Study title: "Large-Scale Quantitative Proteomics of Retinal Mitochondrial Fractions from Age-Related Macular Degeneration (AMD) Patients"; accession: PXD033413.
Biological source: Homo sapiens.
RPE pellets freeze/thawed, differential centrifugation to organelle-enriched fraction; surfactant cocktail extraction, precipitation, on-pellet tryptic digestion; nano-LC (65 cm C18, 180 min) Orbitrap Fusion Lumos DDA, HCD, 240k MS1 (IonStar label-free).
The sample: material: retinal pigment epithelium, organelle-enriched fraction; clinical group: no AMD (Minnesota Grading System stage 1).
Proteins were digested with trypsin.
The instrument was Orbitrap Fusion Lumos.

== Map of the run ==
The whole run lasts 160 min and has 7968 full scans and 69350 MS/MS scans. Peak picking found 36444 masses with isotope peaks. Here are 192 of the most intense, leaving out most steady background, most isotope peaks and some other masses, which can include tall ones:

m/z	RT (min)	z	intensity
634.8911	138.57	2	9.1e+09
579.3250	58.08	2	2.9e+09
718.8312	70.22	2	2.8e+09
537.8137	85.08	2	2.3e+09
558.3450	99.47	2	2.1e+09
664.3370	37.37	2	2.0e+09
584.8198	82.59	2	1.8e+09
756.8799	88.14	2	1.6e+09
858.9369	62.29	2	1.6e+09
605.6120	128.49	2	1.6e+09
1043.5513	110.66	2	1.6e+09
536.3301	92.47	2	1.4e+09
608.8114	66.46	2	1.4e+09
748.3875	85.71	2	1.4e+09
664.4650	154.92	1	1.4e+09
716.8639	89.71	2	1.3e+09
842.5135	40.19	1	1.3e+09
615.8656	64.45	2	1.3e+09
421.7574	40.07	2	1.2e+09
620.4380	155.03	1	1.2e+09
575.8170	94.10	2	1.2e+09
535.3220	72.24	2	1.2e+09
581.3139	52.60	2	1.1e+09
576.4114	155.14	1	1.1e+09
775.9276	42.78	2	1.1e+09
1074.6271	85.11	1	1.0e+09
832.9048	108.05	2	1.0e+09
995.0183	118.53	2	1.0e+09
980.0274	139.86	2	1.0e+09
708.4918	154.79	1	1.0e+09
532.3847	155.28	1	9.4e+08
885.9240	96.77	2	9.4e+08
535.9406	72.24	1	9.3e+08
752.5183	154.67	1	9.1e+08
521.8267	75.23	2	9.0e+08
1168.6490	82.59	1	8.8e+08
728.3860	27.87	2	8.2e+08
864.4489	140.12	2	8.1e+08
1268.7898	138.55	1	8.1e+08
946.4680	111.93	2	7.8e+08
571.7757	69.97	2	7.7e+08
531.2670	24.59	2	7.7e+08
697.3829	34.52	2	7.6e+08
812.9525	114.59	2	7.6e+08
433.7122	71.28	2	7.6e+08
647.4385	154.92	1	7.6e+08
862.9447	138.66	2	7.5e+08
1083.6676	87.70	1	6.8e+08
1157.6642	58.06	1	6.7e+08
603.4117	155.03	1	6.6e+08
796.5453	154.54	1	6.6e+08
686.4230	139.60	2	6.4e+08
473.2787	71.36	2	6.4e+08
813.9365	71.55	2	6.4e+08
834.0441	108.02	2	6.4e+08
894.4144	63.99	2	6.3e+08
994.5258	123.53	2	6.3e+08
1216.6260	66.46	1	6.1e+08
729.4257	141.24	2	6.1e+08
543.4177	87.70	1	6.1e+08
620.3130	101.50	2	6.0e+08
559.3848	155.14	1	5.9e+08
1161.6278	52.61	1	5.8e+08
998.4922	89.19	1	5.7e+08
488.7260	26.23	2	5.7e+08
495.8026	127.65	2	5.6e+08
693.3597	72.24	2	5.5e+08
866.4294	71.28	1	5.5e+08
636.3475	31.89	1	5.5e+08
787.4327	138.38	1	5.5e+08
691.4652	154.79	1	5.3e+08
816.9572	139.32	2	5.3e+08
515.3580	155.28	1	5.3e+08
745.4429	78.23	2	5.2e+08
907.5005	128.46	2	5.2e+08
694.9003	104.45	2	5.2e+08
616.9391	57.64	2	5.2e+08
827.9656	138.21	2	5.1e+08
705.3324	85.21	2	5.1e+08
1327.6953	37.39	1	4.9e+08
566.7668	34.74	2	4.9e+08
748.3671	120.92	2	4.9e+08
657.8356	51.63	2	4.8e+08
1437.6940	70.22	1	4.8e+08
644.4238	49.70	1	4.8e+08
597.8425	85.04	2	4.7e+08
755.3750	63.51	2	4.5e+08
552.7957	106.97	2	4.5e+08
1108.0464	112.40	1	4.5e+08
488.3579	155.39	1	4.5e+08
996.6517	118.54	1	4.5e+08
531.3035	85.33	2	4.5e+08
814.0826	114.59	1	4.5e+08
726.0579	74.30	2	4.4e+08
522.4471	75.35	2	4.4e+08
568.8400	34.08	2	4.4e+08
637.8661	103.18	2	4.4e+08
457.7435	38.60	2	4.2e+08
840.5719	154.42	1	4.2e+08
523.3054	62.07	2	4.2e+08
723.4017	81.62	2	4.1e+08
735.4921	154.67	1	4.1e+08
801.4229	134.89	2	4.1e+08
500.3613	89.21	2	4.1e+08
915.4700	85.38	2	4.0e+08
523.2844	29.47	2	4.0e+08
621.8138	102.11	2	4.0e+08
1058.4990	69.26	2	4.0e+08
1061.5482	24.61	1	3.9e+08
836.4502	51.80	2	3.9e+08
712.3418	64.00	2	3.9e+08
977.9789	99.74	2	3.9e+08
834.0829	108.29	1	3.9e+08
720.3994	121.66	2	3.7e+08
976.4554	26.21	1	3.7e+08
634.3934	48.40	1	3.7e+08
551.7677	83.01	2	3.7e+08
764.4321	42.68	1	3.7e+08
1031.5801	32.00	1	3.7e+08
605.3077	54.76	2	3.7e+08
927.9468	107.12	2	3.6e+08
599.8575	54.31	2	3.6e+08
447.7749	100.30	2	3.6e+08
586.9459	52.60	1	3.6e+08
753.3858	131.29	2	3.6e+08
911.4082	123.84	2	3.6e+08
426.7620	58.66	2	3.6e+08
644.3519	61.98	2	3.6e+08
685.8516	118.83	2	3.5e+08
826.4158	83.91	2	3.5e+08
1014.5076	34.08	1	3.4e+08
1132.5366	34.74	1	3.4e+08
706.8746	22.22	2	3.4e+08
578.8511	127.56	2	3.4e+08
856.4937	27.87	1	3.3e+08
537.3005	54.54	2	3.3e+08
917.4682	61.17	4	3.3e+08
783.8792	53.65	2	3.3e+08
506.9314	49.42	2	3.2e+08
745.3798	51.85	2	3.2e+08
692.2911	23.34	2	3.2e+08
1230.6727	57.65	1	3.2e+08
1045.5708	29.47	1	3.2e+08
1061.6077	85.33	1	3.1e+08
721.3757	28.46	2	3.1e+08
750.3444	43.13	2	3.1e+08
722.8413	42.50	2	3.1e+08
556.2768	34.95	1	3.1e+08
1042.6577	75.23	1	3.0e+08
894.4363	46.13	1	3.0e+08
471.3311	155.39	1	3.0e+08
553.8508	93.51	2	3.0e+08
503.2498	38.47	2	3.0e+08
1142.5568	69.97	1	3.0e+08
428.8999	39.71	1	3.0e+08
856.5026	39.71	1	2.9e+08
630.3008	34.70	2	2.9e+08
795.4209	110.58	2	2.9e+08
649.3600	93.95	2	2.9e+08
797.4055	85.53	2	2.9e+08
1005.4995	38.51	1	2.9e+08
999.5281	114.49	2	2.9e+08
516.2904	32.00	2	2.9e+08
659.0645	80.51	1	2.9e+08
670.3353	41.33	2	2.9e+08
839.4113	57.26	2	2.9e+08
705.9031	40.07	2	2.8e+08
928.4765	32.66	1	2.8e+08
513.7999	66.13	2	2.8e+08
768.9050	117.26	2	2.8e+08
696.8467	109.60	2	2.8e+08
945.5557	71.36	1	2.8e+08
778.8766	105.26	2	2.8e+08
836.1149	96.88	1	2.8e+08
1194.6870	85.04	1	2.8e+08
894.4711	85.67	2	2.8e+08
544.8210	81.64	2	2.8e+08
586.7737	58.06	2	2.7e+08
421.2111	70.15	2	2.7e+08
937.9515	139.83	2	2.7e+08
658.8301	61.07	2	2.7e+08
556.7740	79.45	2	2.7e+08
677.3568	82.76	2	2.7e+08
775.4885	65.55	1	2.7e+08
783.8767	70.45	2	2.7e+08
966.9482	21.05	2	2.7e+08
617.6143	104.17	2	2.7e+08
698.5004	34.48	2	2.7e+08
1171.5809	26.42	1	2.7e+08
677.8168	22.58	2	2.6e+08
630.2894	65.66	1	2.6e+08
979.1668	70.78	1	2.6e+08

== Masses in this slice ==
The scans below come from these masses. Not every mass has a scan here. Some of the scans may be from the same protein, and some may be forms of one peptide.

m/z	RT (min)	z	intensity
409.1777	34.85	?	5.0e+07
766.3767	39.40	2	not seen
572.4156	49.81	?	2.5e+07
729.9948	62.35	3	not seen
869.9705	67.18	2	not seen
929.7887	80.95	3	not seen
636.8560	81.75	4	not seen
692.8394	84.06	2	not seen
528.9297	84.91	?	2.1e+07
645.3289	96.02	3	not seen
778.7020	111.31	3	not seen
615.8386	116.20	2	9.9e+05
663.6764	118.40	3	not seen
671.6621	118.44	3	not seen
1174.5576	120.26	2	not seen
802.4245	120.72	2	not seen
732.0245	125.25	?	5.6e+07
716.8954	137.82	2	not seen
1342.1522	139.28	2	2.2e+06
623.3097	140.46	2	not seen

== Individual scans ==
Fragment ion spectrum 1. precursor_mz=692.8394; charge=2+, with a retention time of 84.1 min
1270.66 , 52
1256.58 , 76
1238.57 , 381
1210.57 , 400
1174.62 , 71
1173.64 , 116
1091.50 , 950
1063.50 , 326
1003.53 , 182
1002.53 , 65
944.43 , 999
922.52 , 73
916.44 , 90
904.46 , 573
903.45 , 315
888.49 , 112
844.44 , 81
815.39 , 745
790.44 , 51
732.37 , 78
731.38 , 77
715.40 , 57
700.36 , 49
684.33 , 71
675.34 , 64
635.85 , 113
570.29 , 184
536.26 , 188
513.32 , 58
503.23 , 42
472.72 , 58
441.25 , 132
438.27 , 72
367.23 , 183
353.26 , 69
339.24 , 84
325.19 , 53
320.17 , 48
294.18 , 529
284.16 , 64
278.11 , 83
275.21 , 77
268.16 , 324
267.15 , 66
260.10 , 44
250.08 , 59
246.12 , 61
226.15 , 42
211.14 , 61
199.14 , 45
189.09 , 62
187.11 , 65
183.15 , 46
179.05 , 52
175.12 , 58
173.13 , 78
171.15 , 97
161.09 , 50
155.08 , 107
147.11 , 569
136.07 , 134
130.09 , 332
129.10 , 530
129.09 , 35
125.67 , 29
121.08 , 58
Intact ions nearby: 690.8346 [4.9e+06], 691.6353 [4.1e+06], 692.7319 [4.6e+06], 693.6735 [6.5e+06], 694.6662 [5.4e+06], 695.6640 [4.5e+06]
Annotation:
129.10  y1-H2O
130.09  y1-NH3
147.11  y1
171.15  a2
199.14  b2
294.18  y2
441.25  y3
472.72  b8^2
536.26  y8^2
570.29  y4
684.33  p-NH3^2
700.36  b6
815.39  b7
916.44  a8
944.43  b8
1063.50  a9
1091.50  b9
1210.57  a10
1238.57  b10
Top candidate: VVDRETDEFFK [0.99]
From: Na(+)/H(+) exchange regulatory cofactor NHE-RF1 (NHERF1, O14745)

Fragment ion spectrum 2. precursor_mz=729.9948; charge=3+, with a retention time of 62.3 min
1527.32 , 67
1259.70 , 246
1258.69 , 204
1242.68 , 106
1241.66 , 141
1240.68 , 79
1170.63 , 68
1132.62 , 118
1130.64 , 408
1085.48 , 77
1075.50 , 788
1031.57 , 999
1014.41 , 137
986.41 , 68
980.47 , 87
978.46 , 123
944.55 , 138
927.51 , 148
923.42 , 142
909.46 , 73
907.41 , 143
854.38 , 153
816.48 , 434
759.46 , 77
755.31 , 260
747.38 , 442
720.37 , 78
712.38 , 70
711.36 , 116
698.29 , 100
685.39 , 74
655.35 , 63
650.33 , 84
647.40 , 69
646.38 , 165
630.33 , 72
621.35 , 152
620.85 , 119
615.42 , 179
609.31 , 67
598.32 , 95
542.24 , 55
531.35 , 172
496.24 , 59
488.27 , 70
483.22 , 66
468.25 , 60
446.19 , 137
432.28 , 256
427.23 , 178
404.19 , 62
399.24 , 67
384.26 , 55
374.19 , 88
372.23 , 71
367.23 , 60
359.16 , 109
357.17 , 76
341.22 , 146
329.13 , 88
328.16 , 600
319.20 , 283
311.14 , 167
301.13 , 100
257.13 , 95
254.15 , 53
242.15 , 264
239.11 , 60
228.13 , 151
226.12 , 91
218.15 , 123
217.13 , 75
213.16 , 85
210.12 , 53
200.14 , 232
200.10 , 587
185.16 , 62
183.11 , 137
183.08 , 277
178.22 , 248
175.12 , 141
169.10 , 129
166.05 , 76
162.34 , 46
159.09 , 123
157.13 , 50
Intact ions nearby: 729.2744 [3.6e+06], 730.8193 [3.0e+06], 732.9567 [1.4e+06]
Annotation:
175.12  y1
228.13  int. AGV
301.13  b2
329.13  int. PAC[Carbamidomethyl]
374.19  y6^2
446.19  b3-H2O
650.33  y5
698.29  b5
747.38  y6
755.31  b6
854.38  b7
907.41  y7
978.46  y8
986.41  a8
1014.41  b8
1075.50  y9
Top candidate: HYYYAGVC[Carbamidomethyl]VPAC[Carbamidomethyl]PPNTYR [0.99]
From: Insulin-like growth factor 1 receptor (IGF1R, P08069)
Likely co-fragmented peptide: AQQVSQGLDVLTAK [z=2] - b2 200.10, y2 218.15, y3 319.20, b3 328.16, b4 427.23, y4 432.28, y5 531.35, y6 646.38, y7 759.46, y8 816.48, y10 1031.57, y11 1130.64, y12 1258.69

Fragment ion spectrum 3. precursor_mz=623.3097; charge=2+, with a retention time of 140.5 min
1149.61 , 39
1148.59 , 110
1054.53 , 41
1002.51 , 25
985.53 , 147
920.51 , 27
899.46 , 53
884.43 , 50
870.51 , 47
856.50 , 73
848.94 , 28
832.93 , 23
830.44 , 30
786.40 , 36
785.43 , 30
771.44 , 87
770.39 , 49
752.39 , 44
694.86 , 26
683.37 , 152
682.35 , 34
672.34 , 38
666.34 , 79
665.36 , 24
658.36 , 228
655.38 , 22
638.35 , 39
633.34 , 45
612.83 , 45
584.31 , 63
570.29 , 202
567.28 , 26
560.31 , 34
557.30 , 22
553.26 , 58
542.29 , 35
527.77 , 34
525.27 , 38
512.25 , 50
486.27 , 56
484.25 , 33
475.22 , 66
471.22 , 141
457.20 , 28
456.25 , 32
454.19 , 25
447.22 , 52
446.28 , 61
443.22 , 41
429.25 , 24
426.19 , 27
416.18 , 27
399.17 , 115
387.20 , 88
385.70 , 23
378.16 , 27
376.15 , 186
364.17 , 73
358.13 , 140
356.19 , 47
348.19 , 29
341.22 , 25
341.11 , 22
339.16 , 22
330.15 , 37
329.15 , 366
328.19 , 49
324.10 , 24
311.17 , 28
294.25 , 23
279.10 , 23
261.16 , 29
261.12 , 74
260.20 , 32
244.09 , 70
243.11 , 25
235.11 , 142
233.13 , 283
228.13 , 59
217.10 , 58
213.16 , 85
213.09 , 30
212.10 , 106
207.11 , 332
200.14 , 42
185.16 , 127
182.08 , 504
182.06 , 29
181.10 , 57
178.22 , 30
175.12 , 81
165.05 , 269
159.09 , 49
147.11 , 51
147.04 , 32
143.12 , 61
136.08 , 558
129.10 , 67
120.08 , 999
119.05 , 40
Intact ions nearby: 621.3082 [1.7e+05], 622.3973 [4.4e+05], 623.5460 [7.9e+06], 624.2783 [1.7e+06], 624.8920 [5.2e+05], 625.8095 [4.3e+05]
Annotation:
120.08  F immonium
136.08  Y immonium
182.08  y1
185.16  a2
213.16  b2
328.19  b3
329.15  y2
348.19  int. IFS
356.19  int. QNI
358.13  int. DQN
416.18  y3
456.25  b4
457.20  int. VDQN
471.22  int. DQNI
542.29  a5
553.26  b5-NH3
570.29  b5
665.36  b6-H2O
666.34  b6-NH3
683.37  b6
830.44  b7
899.46  b8-H2O
Top candidate: LVDQNIFSFY [0.99]
From: Cathepsin D (CTSD, P07339)

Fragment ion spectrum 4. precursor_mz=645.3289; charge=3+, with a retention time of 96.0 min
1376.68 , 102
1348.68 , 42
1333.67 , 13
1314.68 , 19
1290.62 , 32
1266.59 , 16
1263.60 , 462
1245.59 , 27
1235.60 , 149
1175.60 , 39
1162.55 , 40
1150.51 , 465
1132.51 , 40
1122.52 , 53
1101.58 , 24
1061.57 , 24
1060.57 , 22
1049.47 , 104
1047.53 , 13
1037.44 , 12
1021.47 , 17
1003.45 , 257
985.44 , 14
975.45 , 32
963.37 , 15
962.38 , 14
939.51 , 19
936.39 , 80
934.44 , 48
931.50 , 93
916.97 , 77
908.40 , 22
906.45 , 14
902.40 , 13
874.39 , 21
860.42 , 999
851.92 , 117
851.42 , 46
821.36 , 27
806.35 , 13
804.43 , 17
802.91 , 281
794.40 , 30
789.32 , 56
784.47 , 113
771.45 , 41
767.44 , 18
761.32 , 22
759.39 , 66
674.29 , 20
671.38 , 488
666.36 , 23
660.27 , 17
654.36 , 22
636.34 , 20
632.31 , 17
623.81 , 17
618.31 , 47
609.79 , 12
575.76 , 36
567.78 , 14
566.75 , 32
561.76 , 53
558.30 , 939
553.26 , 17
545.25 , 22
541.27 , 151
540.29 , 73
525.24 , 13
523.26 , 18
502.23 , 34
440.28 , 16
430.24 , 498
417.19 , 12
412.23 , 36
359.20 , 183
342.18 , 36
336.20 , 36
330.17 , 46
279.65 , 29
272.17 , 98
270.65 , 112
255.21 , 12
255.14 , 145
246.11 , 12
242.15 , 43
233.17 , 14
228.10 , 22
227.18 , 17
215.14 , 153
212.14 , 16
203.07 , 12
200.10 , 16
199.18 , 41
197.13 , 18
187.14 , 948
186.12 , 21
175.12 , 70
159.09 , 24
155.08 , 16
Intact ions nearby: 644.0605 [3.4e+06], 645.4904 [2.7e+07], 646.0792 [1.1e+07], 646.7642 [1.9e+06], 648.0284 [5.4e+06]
Annotation:
159.09  W immonium
175.12  y1
187.14  a2
197.13  b2-H2O
199.18  int. LI-CO
200.10  int. QA
203.07  int. DS
215.14  b2
227.18  int. LI
242.15  int. IQ
255.14  y2-NH3
270.65  y5-H2O^2
272.17  y2
279.65  y5^2
330.17  b3
336.20  y6^2
342.18  y3-NH3
359.20  y3
412.23  y4-H2O
417.19  b4
430.24  y4
502.23  b8^2
540.29  y5-H2O
541.27  y5-NH3
545.25  int. DSWR
558.30  y5
566.75  b9-H2O^2
575.76  b9^2
632.31  b10^2
654.36  y6-NH3
666.36  y11^2
671.38  y6
767.44  y7-NH3
784.47  y7
794.40  y13-NH3^2
802.91  y13^2
851.42  y14-H2O^2
851.92  y14-NH3^2
860.42  y14^2
916.97  y15^2
975.45  a8
985.44  b8-H2O
1003.45  b8
1060.57  y9
1061.57  y9 isotope
1122.52  a9
1132.51  b9-H2O
1150.51  b9
1175.60  y10
1235.60  a10
1245.59  b10-H2O
1263.60  b10
1314.68  y11-NH3
1348.68  a11
1376.68  b11
Top candidate: TLDSWRDEFLIQASPR [0.99]
From: Ras-related protein Rab-7a (RAB7A, P51149)

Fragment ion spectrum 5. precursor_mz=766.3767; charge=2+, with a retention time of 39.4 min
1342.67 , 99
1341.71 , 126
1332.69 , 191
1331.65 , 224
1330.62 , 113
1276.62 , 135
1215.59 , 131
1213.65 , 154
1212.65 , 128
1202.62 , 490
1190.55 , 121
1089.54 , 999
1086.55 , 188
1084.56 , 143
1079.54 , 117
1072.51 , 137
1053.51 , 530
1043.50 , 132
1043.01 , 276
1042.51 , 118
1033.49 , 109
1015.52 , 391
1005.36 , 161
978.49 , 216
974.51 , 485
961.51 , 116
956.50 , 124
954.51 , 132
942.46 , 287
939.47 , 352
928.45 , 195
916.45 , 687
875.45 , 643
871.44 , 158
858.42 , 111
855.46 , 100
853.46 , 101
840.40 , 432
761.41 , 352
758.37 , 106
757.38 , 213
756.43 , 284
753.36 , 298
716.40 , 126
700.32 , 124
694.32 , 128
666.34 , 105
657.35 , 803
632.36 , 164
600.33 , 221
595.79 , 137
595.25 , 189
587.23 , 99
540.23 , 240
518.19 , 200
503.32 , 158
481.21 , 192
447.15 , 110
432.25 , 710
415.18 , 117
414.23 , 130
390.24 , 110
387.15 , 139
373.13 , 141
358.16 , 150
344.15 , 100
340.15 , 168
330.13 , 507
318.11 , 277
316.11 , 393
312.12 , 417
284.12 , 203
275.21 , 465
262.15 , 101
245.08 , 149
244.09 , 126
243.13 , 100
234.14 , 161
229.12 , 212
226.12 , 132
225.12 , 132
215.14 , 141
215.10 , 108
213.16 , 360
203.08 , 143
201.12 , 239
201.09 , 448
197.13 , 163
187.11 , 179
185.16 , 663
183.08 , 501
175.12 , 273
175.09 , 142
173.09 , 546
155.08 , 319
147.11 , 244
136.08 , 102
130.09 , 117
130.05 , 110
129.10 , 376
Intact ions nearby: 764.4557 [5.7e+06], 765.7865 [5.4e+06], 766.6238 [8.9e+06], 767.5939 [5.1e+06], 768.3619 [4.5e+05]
Annotation:
129.10  y1-H2O
130.09  y1-NH3
147.11  y1
173.09  a2
183.08  b2-H2O
201.09  b2
275.21  y2
312.12  b3-H2O
330.13  b3
340.15  int. ELD-H2O
358.16  int. ELD
373.13  int. NEE
390.24  y3
503.32  y4
540.23  b5-H2O
632.36  y5
666.34  y11^2
757.38  p-H2O^2
761.41  y6
858.42  y7-NH3
875.45  y7
956.50  y8-H2O
974.51  y8
1072.51  y9-NH3
1089.54  y9
1202.62  y10
1331.65  y11
Top candidate: EAELDVNEELDKK [0.99]
From: Platelet-activating factor acetylhydrolase IB subunit beta (PAFAH1B1, P43034)
Likely co-fragmented peptide: MADEAVC[Carbamidomethyl]VGPAPTSK [z=2] - b2 203.08, y2 234.14, b3 318.11, y4 432.25, b4 447.15, b5 518.19, y6 600.33, y7 657.35, y8 756.43, y9 916.45, y10 1015.52

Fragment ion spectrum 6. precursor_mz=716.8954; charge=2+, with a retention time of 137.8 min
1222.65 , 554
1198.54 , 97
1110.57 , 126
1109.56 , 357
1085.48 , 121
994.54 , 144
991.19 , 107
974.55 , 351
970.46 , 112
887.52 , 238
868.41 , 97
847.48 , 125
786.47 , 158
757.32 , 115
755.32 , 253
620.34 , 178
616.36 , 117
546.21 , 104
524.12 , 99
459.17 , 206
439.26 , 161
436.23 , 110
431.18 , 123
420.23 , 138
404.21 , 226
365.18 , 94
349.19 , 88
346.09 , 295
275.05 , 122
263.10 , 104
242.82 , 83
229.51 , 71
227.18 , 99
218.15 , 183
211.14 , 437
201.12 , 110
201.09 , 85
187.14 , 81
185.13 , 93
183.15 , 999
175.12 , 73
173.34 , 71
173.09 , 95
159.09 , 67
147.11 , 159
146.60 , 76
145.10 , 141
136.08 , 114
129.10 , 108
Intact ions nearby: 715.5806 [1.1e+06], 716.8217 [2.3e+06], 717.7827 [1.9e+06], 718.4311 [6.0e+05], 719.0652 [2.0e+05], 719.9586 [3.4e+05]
Annotation:
129.10  y1-H2O
147.11  y1
183.15  a2
185.13  int. LA
201.12  y2-NH3
211.14  b2
218.15  y2
227.18  int. IL
263.10  int. DF
349.19  y3
420.23  y4
439.26  b4
620.34  y6
847.48  y8
994.54  y9
1109.56  y10
1222.65  y11
Top candidate: PILDFNISLAMAK [0.99]
From: Na(+)/H(+) exchange regulatory cofactor NHE-RF1 (NHERF1, O14745)

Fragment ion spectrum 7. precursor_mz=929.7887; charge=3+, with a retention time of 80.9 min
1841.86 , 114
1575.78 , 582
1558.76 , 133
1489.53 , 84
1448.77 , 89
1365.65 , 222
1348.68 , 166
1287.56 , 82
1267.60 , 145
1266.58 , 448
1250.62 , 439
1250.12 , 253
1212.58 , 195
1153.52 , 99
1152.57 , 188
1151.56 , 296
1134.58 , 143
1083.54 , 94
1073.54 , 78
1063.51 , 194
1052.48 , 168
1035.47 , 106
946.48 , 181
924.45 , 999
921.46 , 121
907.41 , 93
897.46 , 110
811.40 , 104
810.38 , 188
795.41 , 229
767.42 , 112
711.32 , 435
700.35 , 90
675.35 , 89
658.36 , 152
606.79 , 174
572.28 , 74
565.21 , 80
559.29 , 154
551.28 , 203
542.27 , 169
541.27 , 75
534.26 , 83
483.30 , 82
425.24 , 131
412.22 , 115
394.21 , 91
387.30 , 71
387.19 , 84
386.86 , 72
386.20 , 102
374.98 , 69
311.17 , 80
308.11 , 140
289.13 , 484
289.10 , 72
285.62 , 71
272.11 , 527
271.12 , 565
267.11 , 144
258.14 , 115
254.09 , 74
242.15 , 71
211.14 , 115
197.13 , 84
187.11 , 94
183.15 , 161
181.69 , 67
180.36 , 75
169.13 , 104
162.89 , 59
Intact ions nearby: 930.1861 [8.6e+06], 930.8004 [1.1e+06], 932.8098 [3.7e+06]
Annotation:
169.13  int. PV-CO
183.15  int. PL-CO
197.13  int. PV
211.14  int. PL
258.14  y2-H2O
267.11  int. HE
271.12  b2-H2O
272.11  b2-NH3
289.13  b2
308.11  int. C[Carbamidomethyl]F
311.17  int. PVN
386.20  y3-H2O
387.19  y3-NH3
412.22  int. PVNT
425.24  int. PLVD
534.26  y4-NH3
542.27  b9^2
551.28  y4
559.29  int. PVNTF
565.21  int. C[Carbamidomethyl]FQE
606.79  b10^2
658.36  int. PVNTFV
700.35  b6
711.32  y5
810.38  y6
907.41  y7-NH3
921.46  y15^2
946.48  b8
1035.47  y8-NH3
1052.48  y8
1083.54  b9
1151.56  y9
1212.58  b10
1250.12  y21^2
1250.62  y21^2 isotope
1266.58  y10
1365.65  y11
1558.76  y13-NH3
1575.78  y13
1841.86  y15
Top candidate: C[Carbamidomethyl]KPVNTFVHEPLVDVQNVC[Carbamidomethyl]FQEK [0.99]
From: Ribonuclease pancreatic (RNASE1, P07998)

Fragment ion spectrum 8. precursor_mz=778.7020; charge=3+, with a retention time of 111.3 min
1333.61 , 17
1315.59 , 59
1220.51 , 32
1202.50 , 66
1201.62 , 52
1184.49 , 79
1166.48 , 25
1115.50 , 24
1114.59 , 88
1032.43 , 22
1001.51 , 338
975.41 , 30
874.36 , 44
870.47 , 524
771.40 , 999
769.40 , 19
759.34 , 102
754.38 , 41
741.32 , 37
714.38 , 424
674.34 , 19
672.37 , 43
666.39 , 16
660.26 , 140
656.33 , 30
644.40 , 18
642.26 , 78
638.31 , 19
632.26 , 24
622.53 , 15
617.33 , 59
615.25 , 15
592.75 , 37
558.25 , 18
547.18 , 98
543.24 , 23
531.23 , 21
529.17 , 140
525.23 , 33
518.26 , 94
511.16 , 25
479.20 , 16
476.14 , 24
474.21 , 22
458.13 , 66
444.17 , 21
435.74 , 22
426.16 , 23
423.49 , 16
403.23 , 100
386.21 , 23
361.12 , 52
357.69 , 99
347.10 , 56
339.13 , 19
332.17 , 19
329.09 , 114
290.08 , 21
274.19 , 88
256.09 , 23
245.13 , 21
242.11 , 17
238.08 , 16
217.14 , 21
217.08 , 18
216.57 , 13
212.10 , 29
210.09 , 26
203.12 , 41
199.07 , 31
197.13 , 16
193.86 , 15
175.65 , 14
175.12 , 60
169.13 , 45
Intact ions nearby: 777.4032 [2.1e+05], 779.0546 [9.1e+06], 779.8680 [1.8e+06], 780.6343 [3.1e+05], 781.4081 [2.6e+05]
Annotation:
169.13  int. PV-CO
175.12  y1
197.13  int. PV
199.07  int. DT-H2O
217.08  int. DT
217.14  int. LM-CO
245.13  int. LM
274.19  y2
290.08  int. C[Carbamidomethyl]E
329.09  b3-H2O
332.17  int. SLM
347.10  b3
357.69  y6^2
361.12  int. C[Carbamidomethyl]EA
386.21  y7^2
403.23  y3
435.74  y8^2
458.13  b4-H2O
476.14  b4
518.26  y4
529.17  b5-H2O
547.18  b5
617.33  y5
642.26  b6-H2O
660.26  b6
714.38  y6
741.32  b7-H2O
754.38  y7-NH3
759.34  b7
771.40  y7
870.47  y8
874.36  b8
975.41  b9
1001.51  y9
1032.43  b10
1114.59  y10
1201.62  y11
1202.50  b12-H2O
1220.51  b12
1315.59  b13-H2O
Top candidate: EGC[Carbamidomethyl]EAIVDTGTSLMVGPVDEVR [0.99]
From: Cathepsin D (CTSD, P07339)

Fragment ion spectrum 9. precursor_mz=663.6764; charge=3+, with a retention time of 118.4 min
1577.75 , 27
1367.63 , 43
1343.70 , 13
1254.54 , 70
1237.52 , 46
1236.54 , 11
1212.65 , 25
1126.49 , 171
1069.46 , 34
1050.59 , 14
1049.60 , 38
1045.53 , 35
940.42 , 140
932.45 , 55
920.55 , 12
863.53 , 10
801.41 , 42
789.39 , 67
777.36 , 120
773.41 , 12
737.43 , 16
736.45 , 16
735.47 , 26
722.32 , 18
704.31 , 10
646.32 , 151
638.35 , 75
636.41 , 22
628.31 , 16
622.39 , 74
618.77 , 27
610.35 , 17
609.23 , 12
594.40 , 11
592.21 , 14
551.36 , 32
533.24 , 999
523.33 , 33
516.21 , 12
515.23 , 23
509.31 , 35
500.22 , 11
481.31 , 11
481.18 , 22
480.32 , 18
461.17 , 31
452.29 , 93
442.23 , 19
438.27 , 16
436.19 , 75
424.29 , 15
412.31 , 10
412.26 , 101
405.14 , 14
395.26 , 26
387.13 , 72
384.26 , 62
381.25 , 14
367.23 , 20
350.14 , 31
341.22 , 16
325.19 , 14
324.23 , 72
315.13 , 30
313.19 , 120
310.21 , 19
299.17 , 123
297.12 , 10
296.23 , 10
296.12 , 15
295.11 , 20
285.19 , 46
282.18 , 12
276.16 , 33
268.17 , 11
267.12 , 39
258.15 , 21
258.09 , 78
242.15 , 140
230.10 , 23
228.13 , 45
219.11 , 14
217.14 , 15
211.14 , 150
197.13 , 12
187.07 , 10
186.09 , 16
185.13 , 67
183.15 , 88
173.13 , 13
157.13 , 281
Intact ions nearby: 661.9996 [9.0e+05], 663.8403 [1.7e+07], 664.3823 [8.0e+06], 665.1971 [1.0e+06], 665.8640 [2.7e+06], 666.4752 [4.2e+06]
Annotation:
157.13  a2
183.15  int. PL-CO
185.13  b2
186.09  int. QG
187.07  int. GE
197.13  int. VP
211.14  int. PL
228.13  int. GAV
230.10  int. PC[Carbamidomethyl]-CO
242.15  b3
258.09  int. PC[Carbamidomethyl]
258.15  y2-H2O
267.12  y4^2
268.17  int. AVP
276.16  y2
285.19  a4
295.11  int. YM
299.17  int. IQG
310.21  int. VPL
313.19  b4
315.13  int. QGE
324.23  int. PLI
325.19  int. GAVP
341.22  int. IGAV
350.14  int. GEY
384.26  a5
387.13  int. PC[Carbamidomethyl]E
412.26  b5
436.19  y3
452.29  int. PLIQ
481.18  int. GEYM
481.31  a6
500.22  int. IPC[Carbamidomethyl]E
509.31  b6
515.23  y4-H2O
516.21  y4-NH3
533.24  y4
594.40  a7
618.77  y10-H2O^2
622.39  b7
628.31  y5-H2O
638.35  int. PLIQGE
646.32  y5
735.47  b8
777.36  y6
789.39  y13^2
863.53  b9
920.55  b10
940.42  y7
1049.60  b11
1069.46  y8
1126.49  y9
1212.65  b12
1236.54  y10-H2O
1237.52  y10-NH3
1254.54  y10
1343.70  b13
1367.63  y11
1577.75  y13
Top candidate: AIGAVPLIQGEYMIPC[Carbamidomethyl]EK [0.99]
From: Cathepsin D (CTSD, P07339)

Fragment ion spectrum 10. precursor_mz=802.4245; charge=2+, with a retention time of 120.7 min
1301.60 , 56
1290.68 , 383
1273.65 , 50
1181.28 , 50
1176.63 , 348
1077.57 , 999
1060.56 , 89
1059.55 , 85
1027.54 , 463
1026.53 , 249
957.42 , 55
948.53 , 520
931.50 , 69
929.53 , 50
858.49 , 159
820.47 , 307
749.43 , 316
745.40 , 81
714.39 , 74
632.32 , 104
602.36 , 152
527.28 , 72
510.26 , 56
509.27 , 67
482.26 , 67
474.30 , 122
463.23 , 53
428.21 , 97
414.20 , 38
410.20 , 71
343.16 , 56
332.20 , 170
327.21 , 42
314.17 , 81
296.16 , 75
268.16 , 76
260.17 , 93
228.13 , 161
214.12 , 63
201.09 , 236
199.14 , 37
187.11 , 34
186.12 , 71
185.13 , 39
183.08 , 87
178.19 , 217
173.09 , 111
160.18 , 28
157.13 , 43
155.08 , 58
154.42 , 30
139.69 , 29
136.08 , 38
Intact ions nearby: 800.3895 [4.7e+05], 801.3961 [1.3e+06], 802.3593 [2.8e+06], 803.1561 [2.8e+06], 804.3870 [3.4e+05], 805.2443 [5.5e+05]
Annotation:
157.13  int. AI-CO
173.09  a2
183.08  b2-H2O
185.13  int. AI
186.12  int. NV-CO
201.09  b2
214.12  int. NV
228.13  int. IN
260.17  y2
296.16  b3-H2O
314.17  b3
343.16  int. NVE
410.20  b4-H2O
428.21  b4
474.30  y4
509.27  b5-H2O
527.28  b5
602.36  y5
749.43  y6
820.47  y7
931.50  y8-NH3
948.53  y8
1059.55  y9-H2O
1060.56  y9-H2O isotope
1077.57  y9
1176.63  y10
1273.65  y11-NH3
1290.68  y11
Top candidate: EAINVEQAFQTIAR[Methyl] [0.90]
From: Ras-related protein Rab-7a (RAB7A, P51149)

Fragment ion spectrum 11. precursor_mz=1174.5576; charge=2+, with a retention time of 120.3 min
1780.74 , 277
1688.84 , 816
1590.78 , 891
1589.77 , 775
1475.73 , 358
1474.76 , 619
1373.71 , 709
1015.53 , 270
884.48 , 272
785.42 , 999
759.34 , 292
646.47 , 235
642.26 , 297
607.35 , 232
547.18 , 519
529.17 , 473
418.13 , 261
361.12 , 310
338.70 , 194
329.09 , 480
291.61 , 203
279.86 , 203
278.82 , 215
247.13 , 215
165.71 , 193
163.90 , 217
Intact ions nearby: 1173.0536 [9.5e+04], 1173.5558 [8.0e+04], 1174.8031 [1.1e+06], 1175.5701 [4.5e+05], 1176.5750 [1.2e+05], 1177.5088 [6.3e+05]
Annotation: -
Top candidate: none found

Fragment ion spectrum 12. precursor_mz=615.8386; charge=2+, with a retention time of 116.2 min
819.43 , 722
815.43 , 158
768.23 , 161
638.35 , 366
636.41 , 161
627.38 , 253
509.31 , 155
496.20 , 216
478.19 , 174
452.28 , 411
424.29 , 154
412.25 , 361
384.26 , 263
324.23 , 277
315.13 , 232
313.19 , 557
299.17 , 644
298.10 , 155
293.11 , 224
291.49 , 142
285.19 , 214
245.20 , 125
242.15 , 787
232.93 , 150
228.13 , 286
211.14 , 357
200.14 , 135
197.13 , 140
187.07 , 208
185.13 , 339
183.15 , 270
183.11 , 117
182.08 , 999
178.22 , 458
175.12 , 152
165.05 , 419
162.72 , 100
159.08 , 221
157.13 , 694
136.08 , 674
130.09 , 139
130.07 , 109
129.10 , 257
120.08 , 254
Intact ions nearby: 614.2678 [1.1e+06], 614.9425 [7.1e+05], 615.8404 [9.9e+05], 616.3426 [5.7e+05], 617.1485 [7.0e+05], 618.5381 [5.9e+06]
Against scan 9, the neutral mass is about 758.34 Da lighter. Shared peaks include scan 9's b2, b3, b4, b5 and b6. Shifted by that mass: scan 9's y7 to 182.08 (y1 here), y10 to 496.20 (y4 here), y13 to 819.43 (y7 here).
Annotation:
136.08  Y immonium
157.13  a2
159.08  int. GE-CO
182.08  y1
183.15  int. PL-CO
185.13  b2
187.07  int. GE
197.13  int. VP
211.14  int. PL
228.13  int. GAV
242.15  b3
285.19  a4
293.11  y2-H2O
299.17  int. IQG
313.19  b4
315.13  int. QGE
324.23  int. PLI
384.26  a5
412.25  b5
452.28  int. PLIQ
478.19  y4-H2O
496.20  y4
509.31  b6
638.35  int. PLIQGE
819.43  y7
Top candidate: AIGAVPLIQGEY [0.99]
From: Cathepsin D (CTSD, P07339)

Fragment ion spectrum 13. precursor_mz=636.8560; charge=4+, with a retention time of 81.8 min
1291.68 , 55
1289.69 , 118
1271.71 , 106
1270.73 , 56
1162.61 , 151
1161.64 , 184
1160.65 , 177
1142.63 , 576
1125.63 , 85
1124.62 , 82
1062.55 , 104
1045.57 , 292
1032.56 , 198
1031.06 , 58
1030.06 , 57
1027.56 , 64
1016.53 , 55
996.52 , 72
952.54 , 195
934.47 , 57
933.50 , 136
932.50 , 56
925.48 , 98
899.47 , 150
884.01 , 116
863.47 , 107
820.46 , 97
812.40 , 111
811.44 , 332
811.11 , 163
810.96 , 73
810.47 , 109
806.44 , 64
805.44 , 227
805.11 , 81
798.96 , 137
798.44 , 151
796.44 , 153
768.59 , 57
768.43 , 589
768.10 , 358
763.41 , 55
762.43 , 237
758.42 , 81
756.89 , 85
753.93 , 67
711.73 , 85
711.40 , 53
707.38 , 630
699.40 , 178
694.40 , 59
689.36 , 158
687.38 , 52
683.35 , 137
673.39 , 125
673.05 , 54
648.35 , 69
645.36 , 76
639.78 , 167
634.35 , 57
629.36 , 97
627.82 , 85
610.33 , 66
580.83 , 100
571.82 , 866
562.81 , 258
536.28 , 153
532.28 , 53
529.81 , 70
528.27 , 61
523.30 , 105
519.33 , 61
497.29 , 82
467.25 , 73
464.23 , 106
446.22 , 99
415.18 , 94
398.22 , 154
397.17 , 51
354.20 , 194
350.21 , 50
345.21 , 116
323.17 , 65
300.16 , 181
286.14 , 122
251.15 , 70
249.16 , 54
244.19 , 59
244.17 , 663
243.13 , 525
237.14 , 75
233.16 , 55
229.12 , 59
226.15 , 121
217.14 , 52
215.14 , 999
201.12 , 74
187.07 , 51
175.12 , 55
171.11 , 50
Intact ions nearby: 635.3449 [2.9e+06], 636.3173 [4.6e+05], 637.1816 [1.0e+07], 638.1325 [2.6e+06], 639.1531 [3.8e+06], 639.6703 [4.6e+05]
Annotation:
171.11  int. GL
187.07  int. EG
201.12  int. LD-CO
215.14  a2
226.15  y2-H2O
229.12  int. LD
237.14  int. HV
243.13  b2
244.17  y2
251.15  int. IH
286.14  int. GLD
300.16  b3
323.17  int. PPQ
345.21  y3
354.20  y7^2
398.22  int. IHF
415.18  int. EGLD
464.23  int. PAGHT
497.29  int. FIHV
523.30  y10^2
528.27  b5
562.81  y11-H2O^2
571.82  y11^2
610.33  y6
673.05  y18^3
673.39  y18^3 isotope
707.38  y7
711.40  y19^3
753.93  y14^2
768.10  y21^3
768.43  y21^3 isotope
810.47  y15^2
811.11  y22^3
811.44  y22^3 isotope
820.46  y8
884.01  y16^2
925.48  b8
952.54  y17^2
1027.56  y10-H2O
1045.57  y10
1124.62  y11-H2O
1125.63  y11-H2O isotope
1142.63  y11
1270.73  y12
Top candidate: IEGLDIHFIHVKPPQLPAGHTPK [0.99]
From: Epoxide hydrolase 1 (EPHX1, P07099)

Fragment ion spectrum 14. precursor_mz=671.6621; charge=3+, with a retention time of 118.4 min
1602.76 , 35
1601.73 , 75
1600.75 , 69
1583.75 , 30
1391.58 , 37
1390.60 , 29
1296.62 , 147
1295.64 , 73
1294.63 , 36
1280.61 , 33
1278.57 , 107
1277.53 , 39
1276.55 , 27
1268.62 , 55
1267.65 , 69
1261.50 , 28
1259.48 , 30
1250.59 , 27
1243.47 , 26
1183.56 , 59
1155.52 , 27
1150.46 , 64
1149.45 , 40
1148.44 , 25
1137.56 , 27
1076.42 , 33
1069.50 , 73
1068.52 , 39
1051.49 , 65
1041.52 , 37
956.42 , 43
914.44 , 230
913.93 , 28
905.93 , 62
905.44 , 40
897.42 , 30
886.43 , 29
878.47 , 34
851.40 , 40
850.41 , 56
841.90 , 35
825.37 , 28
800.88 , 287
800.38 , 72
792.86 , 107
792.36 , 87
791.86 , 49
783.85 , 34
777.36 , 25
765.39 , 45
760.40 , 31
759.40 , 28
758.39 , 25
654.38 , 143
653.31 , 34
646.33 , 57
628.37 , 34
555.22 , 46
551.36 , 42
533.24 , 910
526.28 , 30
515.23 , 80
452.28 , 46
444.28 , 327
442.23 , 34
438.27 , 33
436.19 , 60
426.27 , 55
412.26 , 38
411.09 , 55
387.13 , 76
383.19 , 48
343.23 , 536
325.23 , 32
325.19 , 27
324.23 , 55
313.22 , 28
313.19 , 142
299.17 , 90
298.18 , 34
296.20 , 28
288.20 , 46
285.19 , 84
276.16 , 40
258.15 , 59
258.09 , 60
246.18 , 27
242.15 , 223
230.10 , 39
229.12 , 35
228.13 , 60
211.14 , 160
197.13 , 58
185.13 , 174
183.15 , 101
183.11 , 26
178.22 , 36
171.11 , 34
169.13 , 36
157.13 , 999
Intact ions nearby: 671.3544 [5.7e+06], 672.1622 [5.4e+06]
Compared with scan 9, the neutral mass is about 23.96 Da heavier. The peaks in common include scan 9's b3, b4, b5, y2, y3, y4, y5 and y6. Shifted by that mass: scan 9's y9 to 1150.46, y11 to 1391.58, y13 to 1601.73.
Annotation:
157.13  a2
169.13  int. VP-CO
171.11  int. IG
183.15  int. PL-CO
185.13  b2
197.13  int. VP
211.14  int. PL
228.13  int. GAV
230.10  int. PC[Carbamidomethyl]-CO
242.15  b3
258.09  int. PC[Carbamidomethyl]
258.15  y2-H2O
276.16  y2
285.19  a4
299.17  int. IQG
313.19  b4
324.23  int. PLI
325.19  int. GAVP
387.13  int. PC[Carbamidomethyl]E
412.26  b5
436.19  y3
452.28  int. PLIQ
515.23  y4-H2O
533.24  y4
646.33  y5
777.36  y6
792.36  y13-H2O^2
792.86  y13-NH3^2
841.90  y14-H2O^2
886.43  y15^2
905.93  y16-H2O^2
1150.46  y9
1261.50  y10-NH3
1391.58  y11
1601.73  y13
Top candidate: AIGAVPLIQGEYMIPC[Carbamidomethyl]EK + an aluminium ion in place of three protons (+23.958 Da) (site open) [0.90]
From: Cathepsin D (CTSD, P07339)

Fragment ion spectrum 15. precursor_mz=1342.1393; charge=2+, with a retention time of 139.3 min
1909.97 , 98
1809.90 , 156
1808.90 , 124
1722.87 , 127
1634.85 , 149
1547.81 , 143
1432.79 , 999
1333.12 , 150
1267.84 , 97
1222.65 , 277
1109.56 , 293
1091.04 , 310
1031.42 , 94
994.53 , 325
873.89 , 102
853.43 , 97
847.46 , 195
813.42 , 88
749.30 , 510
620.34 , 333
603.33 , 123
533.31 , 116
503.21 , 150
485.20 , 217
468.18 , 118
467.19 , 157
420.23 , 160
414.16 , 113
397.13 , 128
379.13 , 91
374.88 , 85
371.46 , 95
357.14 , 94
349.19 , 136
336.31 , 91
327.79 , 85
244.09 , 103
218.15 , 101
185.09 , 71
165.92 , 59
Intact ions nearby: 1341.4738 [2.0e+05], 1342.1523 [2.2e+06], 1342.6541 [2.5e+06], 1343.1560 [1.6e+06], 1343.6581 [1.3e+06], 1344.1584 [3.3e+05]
Against scan 6, this peptide measures about 1250.49 Da heavier. Shared peaks include that scan's y2, y3, y4, y6, y8, y9, y10 and y11.
Annotation:
185.09  int. PS
218.15  y2
244.09  b2
349.19  y3
414.16  b4-H2O
420.23  y4
485.20  b5-H2O
503.21  b5
533.31  y5
620.34  y6
847.46  y8
994.53  y9
1031.42  b11-H2O
1091.04  y21^2
1109.56  y10
1222.65  y11
1333.12  p-H2O^2
1432.79  y13
1547.81  y14
1634.85  y15
1808.90  y17
1809.90  y17 isotope
1909.97  y18
Top candidate: QDSTAPSSTSSSDPILDFNISLAMAK [0.99]
From: Na(+)/H(+) exchange regulatory cofactor NHE-RF1 (NHERF1, O14745)

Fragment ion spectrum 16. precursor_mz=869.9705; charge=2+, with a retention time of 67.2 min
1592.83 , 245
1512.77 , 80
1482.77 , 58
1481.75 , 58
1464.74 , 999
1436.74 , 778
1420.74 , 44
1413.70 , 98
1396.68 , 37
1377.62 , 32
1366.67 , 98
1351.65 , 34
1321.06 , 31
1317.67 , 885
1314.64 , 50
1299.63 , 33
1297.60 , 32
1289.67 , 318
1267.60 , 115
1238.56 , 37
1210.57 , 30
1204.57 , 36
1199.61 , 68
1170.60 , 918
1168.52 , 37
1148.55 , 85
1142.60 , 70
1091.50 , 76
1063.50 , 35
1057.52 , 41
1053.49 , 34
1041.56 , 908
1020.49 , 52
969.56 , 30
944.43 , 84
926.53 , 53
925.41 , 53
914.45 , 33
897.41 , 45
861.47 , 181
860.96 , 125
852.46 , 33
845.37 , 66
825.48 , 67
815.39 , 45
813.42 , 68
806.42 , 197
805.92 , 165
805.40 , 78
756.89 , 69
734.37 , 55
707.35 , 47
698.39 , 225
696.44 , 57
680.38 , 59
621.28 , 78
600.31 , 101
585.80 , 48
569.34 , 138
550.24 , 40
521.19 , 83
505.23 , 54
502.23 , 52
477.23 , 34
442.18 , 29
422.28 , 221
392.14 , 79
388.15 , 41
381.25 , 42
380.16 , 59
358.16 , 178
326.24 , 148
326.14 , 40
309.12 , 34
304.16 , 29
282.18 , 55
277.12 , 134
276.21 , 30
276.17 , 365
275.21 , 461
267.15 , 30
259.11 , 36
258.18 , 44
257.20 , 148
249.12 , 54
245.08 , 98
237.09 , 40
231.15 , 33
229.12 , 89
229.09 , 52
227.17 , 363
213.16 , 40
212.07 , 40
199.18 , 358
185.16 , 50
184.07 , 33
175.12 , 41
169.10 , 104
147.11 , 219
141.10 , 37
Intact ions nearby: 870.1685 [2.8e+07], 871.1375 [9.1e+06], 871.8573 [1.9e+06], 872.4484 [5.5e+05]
Annotation:
147.11  y1
185.16  int. LV-CO
199.18  a2
213.16  int. LV
227.17  b2
245.08  int. DE
249.12  int. EF-CO
257.20  y2-H2O
258.18  y2-NH3
259.11  int. EF-H2O
275.21  y2
276.17  int. FK
277.12  int. EF
326.24  b3
392.14  int. DEF
422.28  y3
502.23  int. DRET
569.34  y4
585.80  b10^2
600.31  y9^2
680.38  y5-H2O
696.44  b6
698.39  y5
707.35  y11^2
756.89  y12^2
825.48  b7
860.96  p-H2O^2
861.47  p-NH3^2
914.45  y7
926.53  b8
1041.56  b9
1142.60  a10
1170.60  b10
1199.61  y9
1289.67  a11
1297.60  y10-NH3
1314.64  y10
1317.67  b11
1396.68  y11-NH3
1413.70  y11
1436.74  a12
1464.74  b12
1512.77  y12
1592.83  b13
Top candidate: LLVVDRETDEFFKK [0.99]
From: Na(+)/H(+) exchange regulatory cofactor NHE-RF1 (NHERF1, O14745)

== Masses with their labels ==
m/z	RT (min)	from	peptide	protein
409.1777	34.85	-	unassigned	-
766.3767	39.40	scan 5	EAELDVNEELDKK	PAFAH1B1
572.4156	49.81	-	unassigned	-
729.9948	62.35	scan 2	HYYYAGVC[Carbamidomethyl]VPAC[Carbamidomethyl]PPNTYR	IGF1R
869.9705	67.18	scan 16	LLVVDRETDEFFKK	NHERF1
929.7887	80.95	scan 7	C[Carbamidomethyl]KPVNTFVHEPLVDVQNVC[Carbamidomethyl]FQEK	RNASE1
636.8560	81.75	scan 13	IEGLDIHFIHVKPPQLPAGHTPK	EPHX1
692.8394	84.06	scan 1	VVDRETDEFFK	NHERF1
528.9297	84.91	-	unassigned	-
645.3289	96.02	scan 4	TLDSWRDEFLIQASPR	RAB7A
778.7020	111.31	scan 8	EGC[Carbamidomethyl]EAIVDTGTSLMVGPVDEVR	CTSD
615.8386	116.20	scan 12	AIGAVPLIQGEY	CTSD
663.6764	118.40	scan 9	AIGAVPLIQGEYMIPC[Carbamidomethyl]EK	CTSD
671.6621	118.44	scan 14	AIGAVPLIQGEYMIPC[Carbamidomethyl]EK, carrying an aluminium ion in place of three protons (+23.958 Da) at an undetermined site	CTSD
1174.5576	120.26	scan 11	unassigned	-
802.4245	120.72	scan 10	EAINVEQAFQTIAR[Methyl]	RAB7A
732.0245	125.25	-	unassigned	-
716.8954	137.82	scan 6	PILDFNISLAMAK	NHERF1
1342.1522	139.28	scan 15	QDSTAPSSTSSSDPILDFNISLAMAK	NHERF1
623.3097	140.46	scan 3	LVDQNIFSFY	CTSD

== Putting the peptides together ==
- Scans 1, 6, 15 and 16: 4 peptides of Na(+)/H(+) exchange regulatory cofactor NHE-RF1 (NHERF1, O14745). These scans cover residues 228-241 and 306-331 of its 358 residues.
- Scans 3, 8, 9, 12 and 14: 4 peptides of Cathepsin D (CTSD, P07339). These scans cover residues 223-232, 288-309 and 314-331 of its 412 residues.
- Scans 4 and 10: 2 peptides of Ras-related protein Rab-7a (RAB7A, P51149). These scans cover residues 98-113 and 158-171 of its 207 residues.